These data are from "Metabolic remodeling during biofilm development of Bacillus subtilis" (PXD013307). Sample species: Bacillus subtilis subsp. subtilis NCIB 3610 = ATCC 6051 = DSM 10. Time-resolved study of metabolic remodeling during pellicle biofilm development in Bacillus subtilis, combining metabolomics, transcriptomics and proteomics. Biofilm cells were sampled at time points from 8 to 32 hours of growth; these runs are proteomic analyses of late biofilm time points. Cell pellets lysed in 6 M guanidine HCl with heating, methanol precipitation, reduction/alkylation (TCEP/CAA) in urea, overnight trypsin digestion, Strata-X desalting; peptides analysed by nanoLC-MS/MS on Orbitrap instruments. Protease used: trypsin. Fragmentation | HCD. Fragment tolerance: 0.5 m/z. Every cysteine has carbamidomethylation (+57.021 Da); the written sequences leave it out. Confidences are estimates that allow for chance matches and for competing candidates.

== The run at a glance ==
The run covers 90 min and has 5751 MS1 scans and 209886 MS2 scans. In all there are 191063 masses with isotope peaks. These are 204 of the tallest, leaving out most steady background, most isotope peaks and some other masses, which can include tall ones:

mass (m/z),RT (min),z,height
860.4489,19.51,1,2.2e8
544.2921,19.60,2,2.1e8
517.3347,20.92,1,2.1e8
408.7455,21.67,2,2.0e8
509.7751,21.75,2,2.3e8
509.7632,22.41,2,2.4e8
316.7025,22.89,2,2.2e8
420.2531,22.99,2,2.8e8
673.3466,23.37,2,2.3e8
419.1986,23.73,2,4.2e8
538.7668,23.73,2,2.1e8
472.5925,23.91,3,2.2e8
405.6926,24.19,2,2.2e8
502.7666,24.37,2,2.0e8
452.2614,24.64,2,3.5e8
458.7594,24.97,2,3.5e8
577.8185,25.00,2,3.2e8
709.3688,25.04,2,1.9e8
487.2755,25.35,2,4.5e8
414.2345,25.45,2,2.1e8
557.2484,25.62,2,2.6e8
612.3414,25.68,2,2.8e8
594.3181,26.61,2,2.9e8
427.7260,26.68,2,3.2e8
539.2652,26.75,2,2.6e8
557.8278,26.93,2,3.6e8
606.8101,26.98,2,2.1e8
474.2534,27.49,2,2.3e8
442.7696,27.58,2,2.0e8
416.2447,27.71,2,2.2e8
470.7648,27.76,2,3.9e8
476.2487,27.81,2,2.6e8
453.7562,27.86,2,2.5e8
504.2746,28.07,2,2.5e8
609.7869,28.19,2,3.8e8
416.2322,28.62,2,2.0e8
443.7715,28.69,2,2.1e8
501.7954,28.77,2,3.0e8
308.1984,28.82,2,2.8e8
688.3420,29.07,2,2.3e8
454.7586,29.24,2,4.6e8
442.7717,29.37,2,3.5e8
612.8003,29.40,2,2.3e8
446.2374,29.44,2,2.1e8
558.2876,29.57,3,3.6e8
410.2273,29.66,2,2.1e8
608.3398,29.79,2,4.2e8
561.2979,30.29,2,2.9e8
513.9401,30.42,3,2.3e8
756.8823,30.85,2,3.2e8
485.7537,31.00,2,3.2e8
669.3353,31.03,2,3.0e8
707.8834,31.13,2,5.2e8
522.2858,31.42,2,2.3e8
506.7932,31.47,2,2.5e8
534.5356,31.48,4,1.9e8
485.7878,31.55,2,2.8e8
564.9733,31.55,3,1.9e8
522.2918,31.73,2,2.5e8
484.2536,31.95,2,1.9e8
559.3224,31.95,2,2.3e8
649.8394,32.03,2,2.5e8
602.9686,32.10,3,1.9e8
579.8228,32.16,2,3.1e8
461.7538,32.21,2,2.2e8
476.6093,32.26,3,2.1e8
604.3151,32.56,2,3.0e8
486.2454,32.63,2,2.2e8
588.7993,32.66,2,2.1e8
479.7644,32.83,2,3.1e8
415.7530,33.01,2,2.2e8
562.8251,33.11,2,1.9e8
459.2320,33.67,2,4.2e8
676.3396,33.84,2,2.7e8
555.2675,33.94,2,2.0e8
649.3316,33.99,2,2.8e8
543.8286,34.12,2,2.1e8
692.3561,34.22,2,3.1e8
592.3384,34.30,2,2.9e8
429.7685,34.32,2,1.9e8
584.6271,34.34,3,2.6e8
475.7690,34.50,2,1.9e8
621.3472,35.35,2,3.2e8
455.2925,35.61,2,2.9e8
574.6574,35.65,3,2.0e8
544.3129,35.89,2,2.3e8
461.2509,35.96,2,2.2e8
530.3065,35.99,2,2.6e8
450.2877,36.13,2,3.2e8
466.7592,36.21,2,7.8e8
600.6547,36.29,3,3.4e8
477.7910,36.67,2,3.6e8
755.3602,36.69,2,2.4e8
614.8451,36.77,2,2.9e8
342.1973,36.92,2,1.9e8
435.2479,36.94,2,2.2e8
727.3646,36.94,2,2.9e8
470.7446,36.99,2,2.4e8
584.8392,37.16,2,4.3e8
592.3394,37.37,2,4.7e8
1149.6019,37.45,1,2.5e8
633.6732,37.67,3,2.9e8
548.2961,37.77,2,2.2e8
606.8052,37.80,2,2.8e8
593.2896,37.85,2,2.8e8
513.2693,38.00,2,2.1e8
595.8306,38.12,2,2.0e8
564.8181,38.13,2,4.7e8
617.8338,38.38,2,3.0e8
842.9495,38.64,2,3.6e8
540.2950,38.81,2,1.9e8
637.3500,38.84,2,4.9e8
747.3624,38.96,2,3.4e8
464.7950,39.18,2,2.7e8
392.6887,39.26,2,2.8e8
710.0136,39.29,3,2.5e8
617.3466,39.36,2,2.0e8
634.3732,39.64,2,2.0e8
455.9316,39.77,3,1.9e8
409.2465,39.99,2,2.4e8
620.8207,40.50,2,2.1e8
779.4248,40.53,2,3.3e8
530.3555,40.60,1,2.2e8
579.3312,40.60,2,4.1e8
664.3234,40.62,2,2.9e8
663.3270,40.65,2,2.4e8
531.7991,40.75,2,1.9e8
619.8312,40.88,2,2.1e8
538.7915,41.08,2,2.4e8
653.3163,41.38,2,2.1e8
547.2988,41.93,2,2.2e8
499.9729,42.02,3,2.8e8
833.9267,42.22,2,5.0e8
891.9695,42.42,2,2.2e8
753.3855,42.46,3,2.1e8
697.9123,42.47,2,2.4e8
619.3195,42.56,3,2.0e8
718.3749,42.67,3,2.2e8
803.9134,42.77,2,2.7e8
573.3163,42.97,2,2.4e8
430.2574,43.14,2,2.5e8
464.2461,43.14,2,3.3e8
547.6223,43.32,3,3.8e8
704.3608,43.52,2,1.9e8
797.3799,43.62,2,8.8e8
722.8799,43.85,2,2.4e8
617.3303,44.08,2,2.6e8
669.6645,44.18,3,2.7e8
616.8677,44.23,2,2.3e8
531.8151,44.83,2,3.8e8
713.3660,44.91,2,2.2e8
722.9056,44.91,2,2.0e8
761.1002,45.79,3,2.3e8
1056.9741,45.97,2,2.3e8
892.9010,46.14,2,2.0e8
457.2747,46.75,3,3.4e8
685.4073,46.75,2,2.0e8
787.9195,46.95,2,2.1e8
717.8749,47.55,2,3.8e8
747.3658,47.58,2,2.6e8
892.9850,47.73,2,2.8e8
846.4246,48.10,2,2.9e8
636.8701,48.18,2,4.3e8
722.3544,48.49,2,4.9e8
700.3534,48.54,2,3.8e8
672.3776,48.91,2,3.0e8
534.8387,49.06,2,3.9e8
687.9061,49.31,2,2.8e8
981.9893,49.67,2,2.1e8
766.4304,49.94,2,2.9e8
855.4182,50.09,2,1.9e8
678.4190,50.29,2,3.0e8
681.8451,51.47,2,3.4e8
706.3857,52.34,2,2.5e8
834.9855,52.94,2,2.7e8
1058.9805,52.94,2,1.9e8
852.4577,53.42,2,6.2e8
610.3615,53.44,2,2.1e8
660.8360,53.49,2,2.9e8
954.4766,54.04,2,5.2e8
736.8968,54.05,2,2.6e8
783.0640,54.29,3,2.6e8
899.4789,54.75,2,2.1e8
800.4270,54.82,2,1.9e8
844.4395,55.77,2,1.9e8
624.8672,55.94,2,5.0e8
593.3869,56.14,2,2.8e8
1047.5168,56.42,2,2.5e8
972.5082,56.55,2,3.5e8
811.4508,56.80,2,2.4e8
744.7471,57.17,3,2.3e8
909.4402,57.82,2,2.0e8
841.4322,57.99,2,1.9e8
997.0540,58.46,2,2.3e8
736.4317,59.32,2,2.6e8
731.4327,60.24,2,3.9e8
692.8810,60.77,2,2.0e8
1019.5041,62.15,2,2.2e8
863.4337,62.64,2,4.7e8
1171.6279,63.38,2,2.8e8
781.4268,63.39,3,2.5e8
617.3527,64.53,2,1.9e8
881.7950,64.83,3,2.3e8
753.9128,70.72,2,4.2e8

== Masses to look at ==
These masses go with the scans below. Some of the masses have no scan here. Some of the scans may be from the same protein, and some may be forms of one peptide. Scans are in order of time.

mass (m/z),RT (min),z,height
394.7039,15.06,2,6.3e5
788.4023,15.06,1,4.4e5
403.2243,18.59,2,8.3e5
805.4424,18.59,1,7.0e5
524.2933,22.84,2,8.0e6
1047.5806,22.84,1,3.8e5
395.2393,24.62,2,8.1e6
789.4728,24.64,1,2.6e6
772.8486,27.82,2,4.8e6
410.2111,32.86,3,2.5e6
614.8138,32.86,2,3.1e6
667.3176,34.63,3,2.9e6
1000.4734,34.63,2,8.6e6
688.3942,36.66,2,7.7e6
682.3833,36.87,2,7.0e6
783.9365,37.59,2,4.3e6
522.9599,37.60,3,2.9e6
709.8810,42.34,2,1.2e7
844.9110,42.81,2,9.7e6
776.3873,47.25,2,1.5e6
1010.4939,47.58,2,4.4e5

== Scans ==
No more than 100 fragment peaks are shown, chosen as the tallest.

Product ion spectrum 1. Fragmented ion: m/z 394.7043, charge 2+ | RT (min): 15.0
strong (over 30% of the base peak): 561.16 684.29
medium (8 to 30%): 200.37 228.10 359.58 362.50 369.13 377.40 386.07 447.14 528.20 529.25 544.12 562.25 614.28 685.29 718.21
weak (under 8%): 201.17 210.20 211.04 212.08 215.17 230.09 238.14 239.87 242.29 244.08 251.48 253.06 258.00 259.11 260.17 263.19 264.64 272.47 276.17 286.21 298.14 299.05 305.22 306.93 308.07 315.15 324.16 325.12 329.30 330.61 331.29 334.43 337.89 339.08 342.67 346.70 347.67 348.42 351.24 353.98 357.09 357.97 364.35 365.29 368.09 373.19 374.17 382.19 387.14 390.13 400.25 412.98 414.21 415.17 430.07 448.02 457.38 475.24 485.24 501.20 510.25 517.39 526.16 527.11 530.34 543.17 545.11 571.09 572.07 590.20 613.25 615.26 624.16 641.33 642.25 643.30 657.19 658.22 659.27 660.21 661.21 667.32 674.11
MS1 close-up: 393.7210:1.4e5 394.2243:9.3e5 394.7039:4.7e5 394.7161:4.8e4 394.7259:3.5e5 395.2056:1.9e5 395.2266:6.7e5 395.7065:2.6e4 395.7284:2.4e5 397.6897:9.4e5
Assignments: 211.04 -> b2-NH3 | 228.10 -> b2 | 259.11 -> y2-NH3 | 276.17 -> y2 | 324.16 -> b3-H2O | 373.19 -> y3-NH3 | 390.13 -> y3 | 447.14 -> y4 | 448.02 -> y4 isotope | 561.16 -> y5 | 562.25 -> y5 isotope | 614.28 -> b6 | 615.26 -> b6 isotope
Candidate sequences:
- NLNGNTR 0.95

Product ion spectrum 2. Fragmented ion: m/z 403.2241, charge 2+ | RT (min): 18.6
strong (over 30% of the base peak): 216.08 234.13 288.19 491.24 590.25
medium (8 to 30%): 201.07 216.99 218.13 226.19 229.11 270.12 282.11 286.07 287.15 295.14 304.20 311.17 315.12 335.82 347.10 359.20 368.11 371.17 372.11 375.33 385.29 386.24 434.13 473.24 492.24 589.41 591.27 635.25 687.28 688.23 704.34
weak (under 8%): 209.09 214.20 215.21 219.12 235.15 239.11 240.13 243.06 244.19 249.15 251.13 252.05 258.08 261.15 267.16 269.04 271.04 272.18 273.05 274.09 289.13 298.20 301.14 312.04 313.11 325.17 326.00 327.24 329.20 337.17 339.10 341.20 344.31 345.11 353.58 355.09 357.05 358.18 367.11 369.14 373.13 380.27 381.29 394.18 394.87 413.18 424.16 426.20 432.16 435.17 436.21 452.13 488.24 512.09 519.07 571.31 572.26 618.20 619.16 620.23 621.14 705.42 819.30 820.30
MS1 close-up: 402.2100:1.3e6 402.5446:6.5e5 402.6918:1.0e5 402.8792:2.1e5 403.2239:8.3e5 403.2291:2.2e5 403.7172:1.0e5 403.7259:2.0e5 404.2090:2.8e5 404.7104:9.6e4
Assignments: 216.08 -> b2 | 234.13 -> y2 | 287.15 -> a3 | 315.12 -> b3 | 329.20 -> y3-H2O | 347.10 -> y3 | 355.09 -> b4-NH3 | 434.13 -> y4 | 435.17 -> y4 isotope | 473.24 -> y5-H2O | 491.24 -> y5 | 492.24 -> y5 isotope | 590.25 -> y6 | 591.27 -> y6 isotope | 687.28 -> y7-NH3 | 688.23 -> y7-NH3 isotope | 704.34 -> y7 | 705.42 -> y7 isotope
Candidate sequences:
- TNVGSISK 0.99

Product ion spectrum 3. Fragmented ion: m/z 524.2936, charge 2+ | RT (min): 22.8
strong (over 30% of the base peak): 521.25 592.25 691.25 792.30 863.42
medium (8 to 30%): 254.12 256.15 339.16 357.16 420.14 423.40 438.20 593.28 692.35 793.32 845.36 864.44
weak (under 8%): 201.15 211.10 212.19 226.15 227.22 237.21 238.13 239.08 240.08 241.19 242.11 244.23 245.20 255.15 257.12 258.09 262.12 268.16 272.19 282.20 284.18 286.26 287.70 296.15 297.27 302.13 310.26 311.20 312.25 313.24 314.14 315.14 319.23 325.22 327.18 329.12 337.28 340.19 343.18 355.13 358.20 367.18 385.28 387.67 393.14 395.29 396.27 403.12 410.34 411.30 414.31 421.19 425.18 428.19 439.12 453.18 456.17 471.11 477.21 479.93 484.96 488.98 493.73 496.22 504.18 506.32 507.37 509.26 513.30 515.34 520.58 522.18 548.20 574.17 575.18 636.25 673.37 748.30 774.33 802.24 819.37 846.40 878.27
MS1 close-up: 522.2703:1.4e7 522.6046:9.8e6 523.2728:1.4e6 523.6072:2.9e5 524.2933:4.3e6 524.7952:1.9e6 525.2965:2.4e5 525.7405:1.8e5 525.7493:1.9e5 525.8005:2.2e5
Assignments: 256.15 -> b3 | 262.12 -> y2 | 302.13 -> y3-NH3 | 319.23 -> y3 | 339.16 -> b4-H2O | 357.16 -> b4 | 358.20 -> b4 isotope | 403.12 -> y4-NH3 | 420.14 -> y4 | 421.19 -> y4 isotope | 423.40 -> y9-H2O++ | 438.20 -> b5-H2O | 439.12 -> b5-H2O isotope | 456.17 -> b5 | 504.18 -> y5-NH3 | 509.26 -> b6-H2O | 521.25 -> y5 | 522.18 -> y5 isotope | 592.25 -> y6 | 593.28 -> y6 isotope | 673.37 -> y7-H2O | 691.25 -> y7 | 692.35 -> y7 isotope | 774.33 -> y8-H2O | 792.30 -> y8 | 793.32 -> y8 isotope | 845.36 -> y9-H2O | 863.42 -> y9 | 864.44 -> y9 isotope
Candidate sequences:
- ALATVATTGSR 0.99

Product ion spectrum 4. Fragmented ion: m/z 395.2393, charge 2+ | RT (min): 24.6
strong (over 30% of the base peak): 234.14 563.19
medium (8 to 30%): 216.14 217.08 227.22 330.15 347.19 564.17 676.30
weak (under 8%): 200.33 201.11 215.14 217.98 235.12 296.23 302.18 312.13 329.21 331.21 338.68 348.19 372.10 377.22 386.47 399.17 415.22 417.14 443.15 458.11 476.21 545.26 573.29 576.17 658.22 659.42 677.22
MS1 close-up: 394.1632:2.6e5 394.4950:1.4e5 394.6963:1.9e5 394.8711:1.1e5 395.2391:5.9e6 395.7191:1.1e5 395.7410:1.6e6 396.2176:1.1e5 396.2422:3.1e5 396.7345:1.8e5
Assignments: 216.14 -> y2-H2O | 217.08 -> y2-NH3 | 227.22 -> b2 | 234.14 -> y2 | 329.21 -> y3-H2O | 330.15 -> y3-NH3 | 347.19 -> y3 | 476.21 -> y4 | 545.26 -> y5-H2O | 563.19 -> y5 | 564.17 -> y5 isotope | 676.30 -> y6 | 677.22 -> y6 isotope
Candidate sequences:
- LISEISK 0.95

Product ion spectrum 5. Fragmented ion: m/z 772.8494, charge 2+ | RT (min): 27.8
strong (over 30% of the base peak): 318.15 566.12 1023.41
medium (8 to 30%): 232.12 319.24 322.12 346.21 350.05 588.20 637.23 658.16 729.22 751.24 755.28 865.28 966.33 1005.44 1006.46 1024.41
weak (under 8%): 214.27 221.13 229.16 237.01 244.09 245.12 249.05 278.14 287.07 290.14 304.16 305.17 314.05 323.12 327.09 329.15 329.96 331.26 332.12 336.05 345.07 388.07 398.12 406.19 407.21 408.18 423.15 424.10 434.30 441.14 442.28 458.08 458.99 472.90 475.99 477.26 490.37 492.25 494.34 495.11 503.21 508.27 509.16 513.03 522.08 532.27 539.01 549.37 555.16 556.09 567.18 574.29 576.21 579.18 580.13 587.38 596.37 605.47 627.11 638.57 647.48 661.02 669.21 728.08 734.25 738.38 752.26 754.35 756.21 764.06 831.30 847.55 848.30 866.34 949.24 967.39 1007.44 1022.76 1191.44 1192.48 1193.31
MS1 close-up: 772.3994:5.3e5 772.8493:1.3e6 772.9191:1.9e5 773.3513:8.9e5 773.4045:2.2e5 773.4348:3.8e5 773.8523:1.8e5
Assignments: 232.12 -> y2 | 318.15 -> b3-H2O | 336.05 -> b3 | 346.21 -> y3 | 509.16 -> y4 | 522.08 -> b4 | 566.12 -> y5 | 567.18 -> y5 isotope | 579.18 -> b5 | 637.23 -> y6 | 734.25 -> y7-NH3 | 751.24 -> y7 | 752.26 -> y7 isotope | 848.30 -> y8-NH3 | 865.28 -> y8 | 866.34 -> y8 isotope | 966.33 -> y9 | 967.39 -> y9 isotope | 1005.44 -> y10-H2O | 1023.41 -> y10 | 1024.41 -> y10 isotope | 1191.44 -> y11-H2O
Candidate sequences:
- ATYWGTNNAGYNGR 0.99

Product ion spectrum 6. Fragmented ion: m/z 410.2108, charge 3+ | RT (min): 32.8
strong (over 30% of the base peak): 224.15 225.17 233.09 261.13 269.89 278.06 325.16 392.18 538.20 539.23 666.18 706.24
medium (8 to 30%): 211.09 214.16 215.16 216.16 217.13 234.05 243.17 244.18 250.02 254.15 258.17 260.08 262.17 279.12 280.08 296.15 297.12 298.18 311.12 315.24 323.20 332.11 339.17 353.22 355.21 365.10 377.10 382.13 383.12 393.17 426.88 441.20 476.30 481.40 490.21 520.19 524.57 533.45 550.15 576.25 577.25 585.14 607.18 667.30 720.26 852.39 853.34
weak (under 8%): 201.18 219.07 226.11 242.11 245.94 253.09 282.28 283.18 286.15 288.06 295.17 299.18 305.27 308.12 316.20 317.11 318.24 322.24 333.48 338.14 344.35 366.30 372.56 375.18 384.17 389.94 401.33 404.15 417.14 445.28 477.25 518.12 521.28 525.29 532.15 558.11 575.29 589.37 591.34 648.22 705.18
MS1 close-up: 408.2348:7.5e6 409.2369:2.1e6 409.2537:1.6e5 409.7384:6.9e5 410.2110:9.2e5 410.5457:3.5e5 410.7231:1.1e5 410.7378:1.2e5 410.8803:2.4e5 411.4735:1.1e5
Assignments: 250.02 -> a2 | 260.08 -> b2-H2O or y2-H2O | 269.89 -> y4++ | 278.06 -> y2 or b2 | 377.10 -> b3 | 426.88 -> y6++ | 441.20 -> y3 | 476.30 -> y7++ or b7++ | 533.45 -> y8++ | 538.20 -> y4 | 539.23 -> y4 isotope | 666.18 -> y5 | 667.30 -> y5 isotope | 852.39 -> y6 | 853.34 -> y6 isotope
Candidate sequences:
- YNVWKPYMK 0.99

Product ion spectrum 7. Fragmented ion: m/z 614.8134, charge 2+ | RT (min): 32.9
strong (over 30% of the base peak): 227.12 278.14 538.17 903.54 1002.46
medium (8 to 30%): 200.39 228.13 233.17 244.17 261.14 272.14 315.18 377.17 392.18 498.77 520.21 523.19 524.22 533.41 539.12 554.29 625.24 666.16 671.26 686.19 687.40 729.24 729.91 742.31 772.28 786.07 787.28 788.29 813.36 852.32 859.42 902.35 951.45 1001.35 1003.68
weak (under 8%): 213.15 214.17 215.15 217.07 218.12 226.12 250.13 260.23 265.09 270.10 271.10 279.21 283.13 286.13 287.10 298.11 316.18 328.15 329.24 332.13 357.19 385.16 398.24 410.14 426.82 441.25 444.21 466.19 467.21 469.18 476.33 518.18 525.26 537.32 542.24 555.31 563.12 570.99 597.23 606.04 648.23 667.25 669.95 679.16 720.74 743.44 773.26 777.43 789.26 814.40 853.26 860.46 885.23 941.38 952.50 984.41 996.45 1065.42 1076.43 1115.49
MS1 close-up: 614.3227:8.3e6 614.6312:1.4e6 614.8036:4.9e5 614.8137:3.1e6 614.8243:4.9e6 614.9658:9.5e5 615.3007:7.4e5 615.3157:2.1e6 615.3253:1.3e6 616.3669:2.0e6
Same neutral mass as scan 6, at another charge and at about the same time. Recurring here: scan 6's b3, y3, y4, y5, y6 and y8++.
Assignments: 250.13 -> a2 | 261.14 -> b2-NH3 or y2-NH3 | 278.14 -> y2 or b2 | 377.17 -> b3 | 441.25 -> y3 | 533.41 -> y8++ | 538.17 -> y4 | 539.12 -> y4 isotope | 563.12 -> b4 | 666.16 -> y5 | 667.25 -> y5 isotope | 788.29 -> b6 | 789.26 -> b6 isotope | 852.32 -> y6 | 853.26 -> y6 isotope | 951.45 -> y7 or b7
Candidate sequences:
- YNVWKPYMK 0.99

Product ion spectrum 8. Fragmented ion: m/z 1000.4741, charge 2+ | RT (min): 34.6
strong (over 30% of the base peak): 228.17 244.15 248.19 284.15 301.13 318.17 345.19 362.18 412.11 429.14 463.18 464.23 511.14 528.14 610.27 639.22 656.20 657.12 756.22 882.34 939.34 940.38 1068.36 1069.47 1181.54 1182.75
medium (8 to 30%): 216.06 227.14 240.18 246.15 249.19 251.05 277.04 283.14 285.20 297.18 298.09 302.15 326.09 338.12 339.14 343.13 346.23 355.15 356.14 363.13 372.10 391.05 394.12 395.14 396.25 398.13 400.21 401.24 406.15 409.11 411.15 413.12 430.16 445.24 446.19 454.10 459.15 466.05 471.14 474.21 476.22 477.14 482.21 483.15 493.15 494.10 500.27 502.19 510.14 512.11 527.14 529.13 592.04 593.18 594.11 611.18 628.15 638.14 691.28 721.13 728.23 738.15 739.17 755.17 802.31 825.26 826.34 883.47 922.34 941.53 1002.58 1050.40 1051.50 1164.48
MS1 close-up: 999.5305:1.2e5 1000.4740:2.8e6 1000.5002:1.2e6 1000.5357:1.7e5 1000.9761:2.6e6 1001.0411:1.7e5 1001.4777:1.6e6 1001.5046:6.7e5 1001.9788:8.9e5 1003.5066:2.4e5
Assignments: 248.19 -> y2 | 283.14 -> b3-H2O | 301.13 -> b3 | 362.18 -> y3 | 363.13 -> y3 isotope | 411.15 -> b4-H2O | 412.11 -> b4-NH3 | 413.12 -> b4-NH3 isotope | 429.14 -> b4 | 430.16 -> b4 isotope | 446.19 -> y4-NH3 | 463.18 -> y4 | 500.27 -> a5 | 510.14 -> b5-H2O | 511.14 -> b5-NH3 | 528.14 -> b5 | 529.13 -> b5 isotope | 610.27 -> y5 | 611.18 -> y5 isotope | 639.22 -> b6-NH3 | 656.20 -> b6 | 802.31 -> b7-NH3 | 825.26 -> y7 | 882.34 -> y8 | 922.34 -> y9-NH3 | 939.34 -> y9 | 1050.40 -> y10-H2O | 1068.36 -> y10 | 1164.48 -> y11-NH3 | 1181.54 -> y11
Candidate sequences:
- GQDQVQYLEGGSQFTNTK 0.99

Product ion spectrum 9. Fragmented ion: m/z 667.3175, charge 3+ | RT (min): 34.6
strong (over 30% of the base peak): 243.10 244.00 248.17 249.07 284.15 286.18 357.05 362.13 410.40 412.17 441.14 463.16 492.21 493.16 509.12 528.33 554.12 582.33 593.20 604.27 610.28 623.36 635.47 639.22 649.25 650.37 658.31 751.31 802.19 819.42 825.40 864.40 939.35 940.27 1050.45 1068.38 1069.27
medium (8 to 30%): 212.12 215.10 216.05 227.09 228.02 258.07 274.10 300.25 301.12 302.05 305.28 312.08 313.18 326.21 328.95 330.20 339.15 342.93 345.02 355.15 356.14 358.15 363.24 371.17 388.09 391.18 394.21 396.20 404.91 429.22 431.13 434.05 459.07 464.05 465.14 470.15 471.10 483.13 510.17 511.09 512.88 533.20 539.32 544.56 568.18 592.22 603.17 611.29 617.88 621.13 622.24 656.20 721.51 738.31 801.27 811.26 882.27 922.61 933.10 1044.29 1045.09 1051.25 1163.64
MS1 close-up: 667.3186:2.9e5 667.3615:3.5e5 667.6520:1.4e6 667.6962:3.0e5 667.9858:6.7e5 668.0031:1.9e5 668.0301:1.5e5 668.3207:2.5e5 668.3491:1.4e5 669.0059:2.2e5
The same neutral mass as scan 8, in a different charge state and at about the same time. Shared peaks include scan 8's y2, y3, y4, y5, y7, y8, y9 and y10.
Assignments: 248.17 -> y2 | 362.13 -> y3 | 429.22 -> b4 | 463.16 -> y4 | 464.05 -> y4 isotope | 470.15 -> y9++ | 528.33 -> b5 | 592.22 -> y5-H2O | 610.28 -> y5 | 611.29 -> y5 isotope | 656.20 -> b6 | 738.31 -> y6 | 801.27 -> b7-H2O | 819.42 -> b7 | 825.40 -> y7 | 882.27 -> y8 | 939.35 -> y9 | 940.27 -> y9 isotope | 1068.38 -> y10
Candidate sequences:
- GQDQVQYLEGGSQFTNTK 0.99

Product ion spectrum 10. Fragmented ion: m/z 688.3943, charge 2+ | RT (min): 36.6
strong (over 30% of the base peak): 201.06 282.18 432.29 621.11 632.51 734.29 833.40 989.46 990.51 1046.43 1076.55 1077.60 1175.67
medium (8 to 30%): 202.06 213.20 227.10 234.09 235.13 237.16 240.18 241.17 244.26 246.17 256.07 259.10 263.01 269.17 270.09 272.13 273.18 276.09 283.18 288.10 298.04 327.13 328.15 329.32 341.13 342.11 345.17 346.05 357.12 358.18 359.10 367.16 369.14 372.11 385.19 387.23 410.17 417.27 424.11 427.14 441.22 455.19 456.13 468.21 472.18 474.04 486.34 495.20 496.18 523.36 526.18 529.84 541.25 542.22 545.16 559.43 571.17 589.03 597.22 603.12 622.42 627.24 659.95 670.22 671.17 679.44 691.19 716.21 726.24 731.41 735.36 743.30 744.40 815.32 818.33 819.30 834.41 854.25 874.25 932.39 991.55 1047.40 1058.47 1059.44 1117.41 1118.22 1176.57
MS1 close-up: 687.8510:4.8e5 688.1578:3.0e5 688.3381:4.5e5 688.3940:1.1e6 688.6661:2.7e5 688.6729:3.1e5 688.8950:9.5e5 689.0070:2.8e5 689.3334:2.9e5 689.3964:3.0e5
Assignments: 201.06 -> b2 | 246.17 -> y2 | 272.13 -> a3 | 282.18 -> b3-H2O | 345.17 -> y3 | 359.10 -> a4 | 369.14 -> b4-H2O | 387.23 -> b4 | 432.29 -> y4 | 541.25 -> b6-NH3 | 545.16 -> y5 | 627.24 -> b7-H2O | 632.51 -> y6 | 679.44 -> prec-H2O++ | 726.24 -> b8-H2O | 731.41 -> y7 | 818.33 -> y8 | 819.30 -> y8 isotope | 932.39 -> y9 | 989.46 -> y10 | 990.51 -> y10 isotope | 1076.55 -> y11 | 1077.60 -> y11 isotope | 1175.67 -> y12 | 1176.57 -> y12 isotope
Candidate sequences:
- VTVSGNSVSLSVVK 0.99

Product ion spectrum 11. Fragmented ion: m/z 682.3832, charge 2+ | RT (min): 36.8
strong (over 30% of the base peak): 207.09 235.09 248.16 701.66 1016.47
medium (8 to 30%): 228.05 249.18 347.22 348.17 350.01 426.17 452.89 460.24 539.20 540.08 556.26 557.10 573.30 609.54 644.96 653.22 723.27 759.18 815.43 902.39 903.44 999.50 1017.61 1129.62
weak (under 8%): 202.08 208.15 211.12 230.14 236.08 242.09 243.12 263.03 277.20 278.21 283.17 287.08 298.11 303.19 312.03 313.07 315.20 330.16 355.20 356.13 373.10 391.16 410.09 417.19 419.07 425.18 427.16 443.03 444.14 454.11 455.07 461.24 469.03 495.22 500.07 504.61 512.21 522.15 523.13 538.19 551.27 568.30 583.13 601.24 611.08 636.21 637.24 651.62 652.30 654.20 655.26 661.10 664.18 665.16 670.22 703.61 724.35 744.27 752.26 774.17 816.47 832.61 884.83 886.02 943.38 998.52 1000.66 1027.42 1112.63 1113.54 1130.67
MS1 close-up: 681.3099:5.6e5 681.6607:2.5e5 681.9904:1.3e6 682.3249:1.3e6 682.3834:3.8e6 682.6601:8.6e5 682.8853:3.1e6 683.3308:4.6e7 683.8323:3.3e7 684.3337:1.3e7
Assignments: 207.09 -> a2 | 230.14 -> y2-H2O | 235.09 -> b2 | 248.16 -> y2 | 347.22 -> y3 | 348.17 -> b3 | 460.24 -> y4 | 461.24 -> y4 isotope | 556.26 -> y5-NH3 or y11-H2O++ | 573.30 -> y5 | 701.66 -> y7 | 815.43 -> y8 | 816.47 -> y8 isotope | 902.39 -> y9 | 903.44 -> y9 isotope | 998.52 -> y10-H2O | 999.50 -> b10-H2O or y10-NH3 | 1016.47 -> y10 | 1017.61 -> y10 isotope | 1112.63 -> y11-NH3 | 1113.54 -> y11-NH3 isotope | 1129.62 -> y11 | 1130.67 -> y11 isotope
Candidate sequences:
- AYLNSNGAILVTK 0.99

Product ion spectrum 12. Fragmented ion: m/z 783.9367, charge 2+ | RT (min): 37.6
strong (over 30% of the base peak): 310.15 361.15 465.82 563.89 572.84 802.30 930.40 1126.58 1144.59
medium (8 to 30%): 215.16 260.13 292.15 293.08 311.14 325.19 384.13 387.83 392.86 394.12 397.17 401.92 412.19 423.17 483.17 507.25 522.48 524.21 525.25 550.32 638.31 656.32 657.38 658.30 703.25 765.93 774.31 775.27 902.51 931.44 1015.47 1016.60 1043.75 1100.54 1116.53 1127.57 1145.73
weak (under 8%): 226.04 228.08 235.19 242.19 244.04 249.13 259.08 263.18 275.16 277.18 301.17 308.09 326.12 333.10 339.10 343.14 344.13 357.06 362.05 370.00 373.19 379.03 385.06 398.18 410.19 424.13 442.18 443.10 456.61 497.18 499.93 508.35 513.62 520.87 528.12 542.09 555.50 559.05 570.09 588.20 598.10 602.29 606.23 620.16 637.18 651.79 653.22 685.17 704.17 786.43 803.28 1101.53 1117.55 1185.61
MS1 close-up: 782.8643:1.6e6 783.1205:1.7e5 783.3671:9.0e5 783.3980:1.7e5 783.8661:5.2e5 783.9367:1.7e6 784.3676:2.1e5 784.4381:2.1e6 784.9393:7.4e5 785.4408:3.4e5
Assignments: 292.15 -> y2-H2O | 310.15 -> y2 | 333.10 -> a3 | 343.14 -> b3-H2O | 361.15 -> b3 | 362.05 -> b3 isotope | 423.17 -> y3 | 424.13 -> y3 isotope | 465.82 -> b9++ | 483.17 -> y8++ | 497.18 -> b5-H2O | 507.25 -> y4-NH3 | 508.35 -> y4-NH3 isotope | 524.21 -> y4 | 572.84 -> b11++ | 602.29 -> b6 | 703.25 -> b7 | 704.17 -> b7 isotope | 802.30 -> b8 | 803.28 -> b8 isotope | 930.40 -> b9 | 931.44 -> b9 isotope | 1015.47 -> a10 | 1116.53 -> a11 | 1126.58 -> b11-H2O | 1144.59 -> b11 | 1145.73 -> b11 isotope
Candidate sequences:
- GFRPGSTVQLTIYK 0.99

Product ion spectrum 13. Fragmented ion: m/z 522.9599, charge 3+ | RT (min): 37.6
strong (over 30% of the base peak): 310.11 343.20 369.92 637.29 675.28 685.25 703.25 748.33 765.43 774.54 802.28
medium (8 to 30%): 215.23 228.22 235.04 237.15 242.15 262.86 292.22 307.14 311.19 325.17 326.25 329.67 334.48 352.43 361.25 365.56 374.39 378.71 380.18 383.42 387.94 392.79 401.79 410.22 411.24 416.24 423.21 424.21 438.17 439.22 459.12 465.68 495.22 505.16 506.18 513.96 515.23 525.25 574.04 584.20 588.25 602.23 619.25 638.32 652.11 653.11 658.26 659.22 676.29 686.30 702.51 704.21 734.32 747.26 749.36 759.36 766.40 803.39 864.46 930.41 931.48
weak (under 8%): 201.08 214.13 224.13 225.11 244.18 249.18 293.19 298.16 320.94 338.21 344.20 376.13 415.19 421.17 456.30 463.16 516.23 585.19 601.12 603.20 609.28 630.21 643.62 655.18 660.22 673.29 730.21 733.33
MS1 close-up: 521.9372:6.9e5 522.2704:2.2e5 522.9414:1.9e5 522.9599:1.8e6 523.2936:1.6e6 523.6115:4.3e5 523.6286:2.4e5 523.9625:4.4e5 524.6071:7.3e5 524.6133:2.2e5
The same neutral mass as scan 12, at another charge and at about the same time. The peaks in common include that scan's b6, b7, b8, b9, b9++, y2 and y3.
Assignments: 310.11 -> y2 | 343.20 -> b7-H2O++ or b3-H2O | 401.79 -> b8++ | 423.21 -> y3 | 465.68 -> b9++ | 515.23 -> b5 | 516.23 -> b5 isotope | 584.20 -> b6-H2O | 602.23 -> b6 | 603.20 -> b6 isotope | 637.29 -> y5 | 638.32 -> y5 isotope | 685.25 -> b7-H2O | 686.30 -> b7-H2O isotope | 703.25 -> b7 | 704.21 -> b7 isotope | 748.33 -> y6-NH3 | 749.36 -> y6-NH3 isotope | 765.43 -> y6 | 766.40 -> y6 isotope | 802.28 -> b8 | 803.39 -> b8 isotope | 864.46 -> y7 | 930.41 -> b9 | 931.48 -> b9 isotope
Candidate sequences:
- GFRPGSTVQLTIYK 0.99

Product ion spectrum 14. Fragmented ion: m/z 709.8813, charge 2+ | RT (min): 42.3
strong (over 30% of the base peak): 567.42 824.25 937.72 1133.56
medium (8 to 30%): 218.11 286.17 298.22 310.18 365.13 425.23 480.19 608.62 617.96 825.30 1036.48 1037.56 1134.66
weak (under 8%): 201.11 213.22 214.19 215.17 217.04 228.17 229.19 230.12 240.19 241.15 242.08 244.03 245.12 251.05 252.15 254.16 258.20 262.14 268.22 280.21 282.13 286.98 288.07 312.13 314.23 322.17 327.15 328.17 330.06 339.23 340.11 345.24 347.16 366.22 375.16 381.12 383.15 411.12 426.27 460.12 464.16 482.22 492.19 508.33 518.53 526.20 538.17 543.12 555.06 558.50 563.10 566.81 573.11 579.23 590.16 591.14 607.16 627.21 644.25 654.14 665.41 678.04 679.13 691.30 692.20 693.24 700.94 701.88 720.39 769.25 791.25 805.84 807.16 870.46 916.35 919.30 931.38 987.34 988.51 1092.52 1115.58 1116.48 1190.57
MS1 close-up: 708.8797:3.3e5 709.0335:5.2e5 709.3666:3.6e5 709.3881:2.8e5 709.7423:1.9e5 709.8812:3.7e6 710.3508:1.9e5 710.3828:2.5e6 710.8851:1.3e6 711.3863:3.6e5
Assignments: 201.11 -> y2-NH3 | 218.11 -> y2 | 258.20 -> a3 | 268.22 -> b3-H2O | 286.17 -> b3 | 347.16 -> y3-H2O | 365.13 -> y3 or b4-H2O | 383.15 -> b4 | 464.16 -> b5-H2O | 480.19 -> y4 | 482.22 -> b5 | 567.42 -> y10++ | 617.96 -> y11++ | 691.30 -> y6-H2O | 824.25 -> y7 | 825.30 -> y7 isotope | 1036.48 -> y9 | 1037.56 -> y9 isotope | 1115.58 -> y10-H2O | 1133.56 -> y10 | 1134.66 -> y10 isotope
Candidate sequences:
- AITPVIDTQDFAK 0.99

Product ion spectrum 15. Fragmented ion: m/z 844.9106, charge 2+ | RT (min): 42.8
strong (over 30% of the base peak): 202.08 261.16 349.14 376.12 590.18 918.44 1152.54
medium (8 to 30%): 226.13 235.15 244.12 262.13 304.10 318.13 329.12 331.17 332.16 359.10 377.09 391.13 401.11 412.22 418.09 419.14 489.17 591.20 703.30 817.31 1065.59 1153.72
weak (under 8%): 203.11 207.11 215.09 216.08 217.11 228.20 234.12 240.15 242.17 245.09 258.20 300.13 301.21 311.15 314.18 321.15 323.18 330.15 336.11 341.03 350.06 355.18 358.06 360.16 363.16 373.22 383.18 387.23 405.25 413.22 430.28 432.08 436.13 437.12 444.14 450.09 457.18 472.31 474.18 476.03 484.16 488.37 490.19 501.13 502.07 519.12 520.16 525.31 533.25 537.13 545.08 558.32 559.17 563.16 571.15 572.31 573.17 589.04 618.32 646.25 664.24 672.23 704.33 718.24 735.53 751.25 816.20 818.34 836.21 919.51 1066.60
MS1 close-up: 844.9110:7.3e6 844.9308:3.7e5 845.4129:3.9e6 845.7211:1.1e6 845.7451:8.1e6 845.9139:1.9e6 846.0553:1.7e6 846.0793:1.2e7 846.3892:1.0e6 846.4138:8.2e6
Assignments: 202.08 -> b2 | 244.12 -> y2-NH3 | 261.16 -> y2 | 321.15 -> a3 | 331.17 -> b3-H2O | 332.16 -> b3-NH3 | 349.14 -> b3 | 350.06 -> b3 isotope | 359.10 -> y3-NH3 | 360.16 -> y3-NH3 isotope | 376.12 -> y3 | 377.09 -> y3 isotope | 418.09 -> b4-H2O | 419.14 -> b4-NH3 | 436.13 -> b4 | 489.17 -> y4 | 490.19 -> y4 isotope | 519.12 -> b5-H2O | 537.13 -> b5 | 590.18 -> y5 | 591.20 -> y5 isotope | 703.30 -> y6 | 704.33 -> y6 isotope | 817.31 -> y7 | 818.34 -> y7 isotope | 918.44 -> y8 | 919.51 -> y8 isotope | 1065.59 -> y9 | 1066.60 -> y9 isotope | 1152.54 -> y10 | 1153.72 -> y10 isotope
Candidate sequences:
- SNFSTSFTNITIDNK 0.99

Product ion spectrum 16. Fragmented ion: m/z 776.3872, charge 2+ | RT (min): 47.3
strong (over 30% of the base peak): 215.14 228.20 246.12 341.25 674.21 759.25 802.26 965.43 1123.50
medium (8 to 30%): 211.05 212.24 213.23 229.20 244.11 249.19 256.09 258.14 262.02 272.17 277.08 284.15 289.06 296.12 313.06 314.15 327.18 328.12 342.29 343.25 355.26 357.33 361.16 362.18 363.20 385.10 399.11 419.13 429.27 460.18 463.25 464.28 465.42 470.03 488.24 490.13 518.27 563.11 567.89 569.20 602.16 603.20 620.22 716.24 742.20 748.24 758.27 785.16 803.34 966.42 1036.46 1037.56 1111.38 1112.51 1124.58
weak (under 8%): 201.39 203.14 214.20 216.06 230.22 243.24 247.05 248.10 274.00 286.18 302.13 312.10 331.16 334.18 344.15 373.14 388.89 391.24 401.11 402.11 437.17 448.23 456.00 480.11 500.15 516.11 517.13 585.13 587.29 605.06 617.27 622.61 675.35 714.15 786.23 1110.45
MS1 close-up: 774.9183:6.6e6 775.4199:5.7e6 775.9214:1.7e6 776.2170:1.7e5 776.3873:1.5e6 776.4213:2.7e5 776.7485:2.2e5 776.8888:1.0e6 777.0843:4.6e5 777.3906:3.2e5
Assignments: 215.14 -> b2 | 228.20 -> y2-H2O | 246.12 -> y2 | 286.18 -> a3 | 296.12 -> b3-H2O | 314.15 -> b3 | 361.16 -> y3 | 401.11 -> a4 | 429.27 -> b4 | 488.24 -> a5 | 490.13 -> y4 | 516.11 -> b5 | 569.20 -> b6-H2O | 587.29 -> b6 | 603.20 -> y5 | 674.21 -> y6 | 675.35 -> y6 isotope | 802.26 -> y7 | 803.34 -> y7 isotope | 965.43 -> y8 | 966.42 -> y8 isotope | 1036.46 -> y9 | 1037.56 -> y9 isotope | 1123.50 -> y10 | 1124.58 -> y10 isotope
Candidate sequences:
- TLVDSAYQAIEDAR 0.99

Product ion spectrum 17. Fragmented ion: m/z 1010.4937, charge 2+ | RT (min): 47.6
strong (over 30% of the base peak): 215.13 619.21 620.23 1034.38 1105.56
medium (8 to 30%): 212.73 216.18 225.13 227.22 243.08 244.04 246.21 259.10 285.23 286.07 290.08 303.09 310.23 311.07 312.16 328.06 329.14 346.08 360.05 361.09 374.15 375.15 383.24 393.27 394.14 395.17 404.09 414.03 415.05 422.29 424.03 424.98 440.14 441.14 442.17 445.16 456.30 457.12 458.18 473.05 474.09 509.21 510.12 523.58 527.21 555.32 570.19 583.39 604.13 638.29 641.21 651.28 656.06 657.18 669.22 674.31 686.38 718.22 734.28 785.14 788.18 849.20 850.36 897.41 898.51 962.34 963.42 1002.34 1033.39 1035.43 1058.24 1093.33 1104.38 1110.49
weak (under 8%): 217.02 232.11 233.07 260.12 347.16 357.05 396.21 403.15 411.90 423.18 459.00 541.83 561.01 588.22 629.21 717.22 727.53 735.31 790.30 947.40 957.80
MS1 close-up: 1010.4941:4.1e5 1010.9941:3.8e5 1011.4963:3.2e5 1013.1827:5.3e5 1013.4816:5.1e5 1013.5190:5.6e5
Assignments: 215.13 -> a2 | 243.08 -> b2 | 246.21 -> y2 | 393.27 -> y3 | 440.14 -> b4-H2O | 441.14 -> b4-NH3 | 527.21 -> b5-H2O | 619.21 -> y5 | 657.18 -> b6-NH3 | 717.22 -> y6-NH3 | 734.28 -> y6 | 735.31 -> y6 isotope | 785.14 -> b7-H2O | 849.20 -> y7 | 962.34 -> y8 | 1033.39 -> y9 | 1104.38 -> y10
Candidate sequences:
- ELSQSEELAALDDPEFVK 0.99

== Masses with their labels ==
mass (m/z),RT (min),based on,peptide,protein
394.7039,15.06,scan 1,NLNGNTR,yrpD
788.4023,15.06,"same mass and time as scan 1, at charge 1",NLNGNTR,yrpD
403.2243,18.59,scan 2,TNVGSISK,yrpD
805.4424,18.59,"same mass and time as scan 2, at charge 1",TNVGSISK,yrpD
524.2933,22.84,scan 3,ALATVATTGSR,yrpD
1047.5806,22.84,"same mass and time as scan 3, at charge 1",ALATVATTGSR,yrpD
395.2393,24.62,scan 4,LISEISK,yrpD
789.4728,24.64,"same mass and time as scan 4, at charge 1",LISEISK,yrpD
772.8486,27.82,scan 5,ATYWGTNNAGYNGR,yrpD
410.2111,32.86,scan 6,YNVWKPYMK,yrpD
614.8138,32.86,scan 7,YNVWKPYMK,yrpD
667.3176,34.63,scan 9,GQDQVQYLEGGSQFTNTK,yrpD
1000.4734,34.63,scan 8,GQDQVQYLEGGSQFTNTK,yrpD
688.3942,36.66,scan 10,VTVSGNSVSLSVVK,yrpD
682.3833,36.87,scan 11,AYLNSNGAILVTK,yrpD
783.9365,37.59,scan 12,GFRPGSTVQLTIYK,yrpD
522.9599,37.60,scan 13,GFRPGSTVQLTIYK,yrpD
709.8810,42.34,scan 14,AITPVIDTQDFAK,yrpD
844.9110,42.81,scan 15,SNFSTSFTNITIDNK,yrpD
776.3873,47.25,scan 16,TLVDSAYQAIEDAR,ypzA
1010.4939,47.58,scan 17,ELSQSEELAALDDPEFVK,ypzA

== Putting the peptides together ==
- Scans 1, 2, 3, 4, 5, 6, 7, 8, 9, 10, 11, 12, 13, 14 and 15: 12 peptides of Uncharacterized protein YrpD (yrpD, O05411). These scans cover residues 47-59, 95-103, 108-175, 178-188 and 193-234 of its 235 residues.
- Scans 16 and 17: 2 peptides of Uncharacterized protein YpzA (ypzA, O32007). These scans cover residues 40-71 of its 89 residues.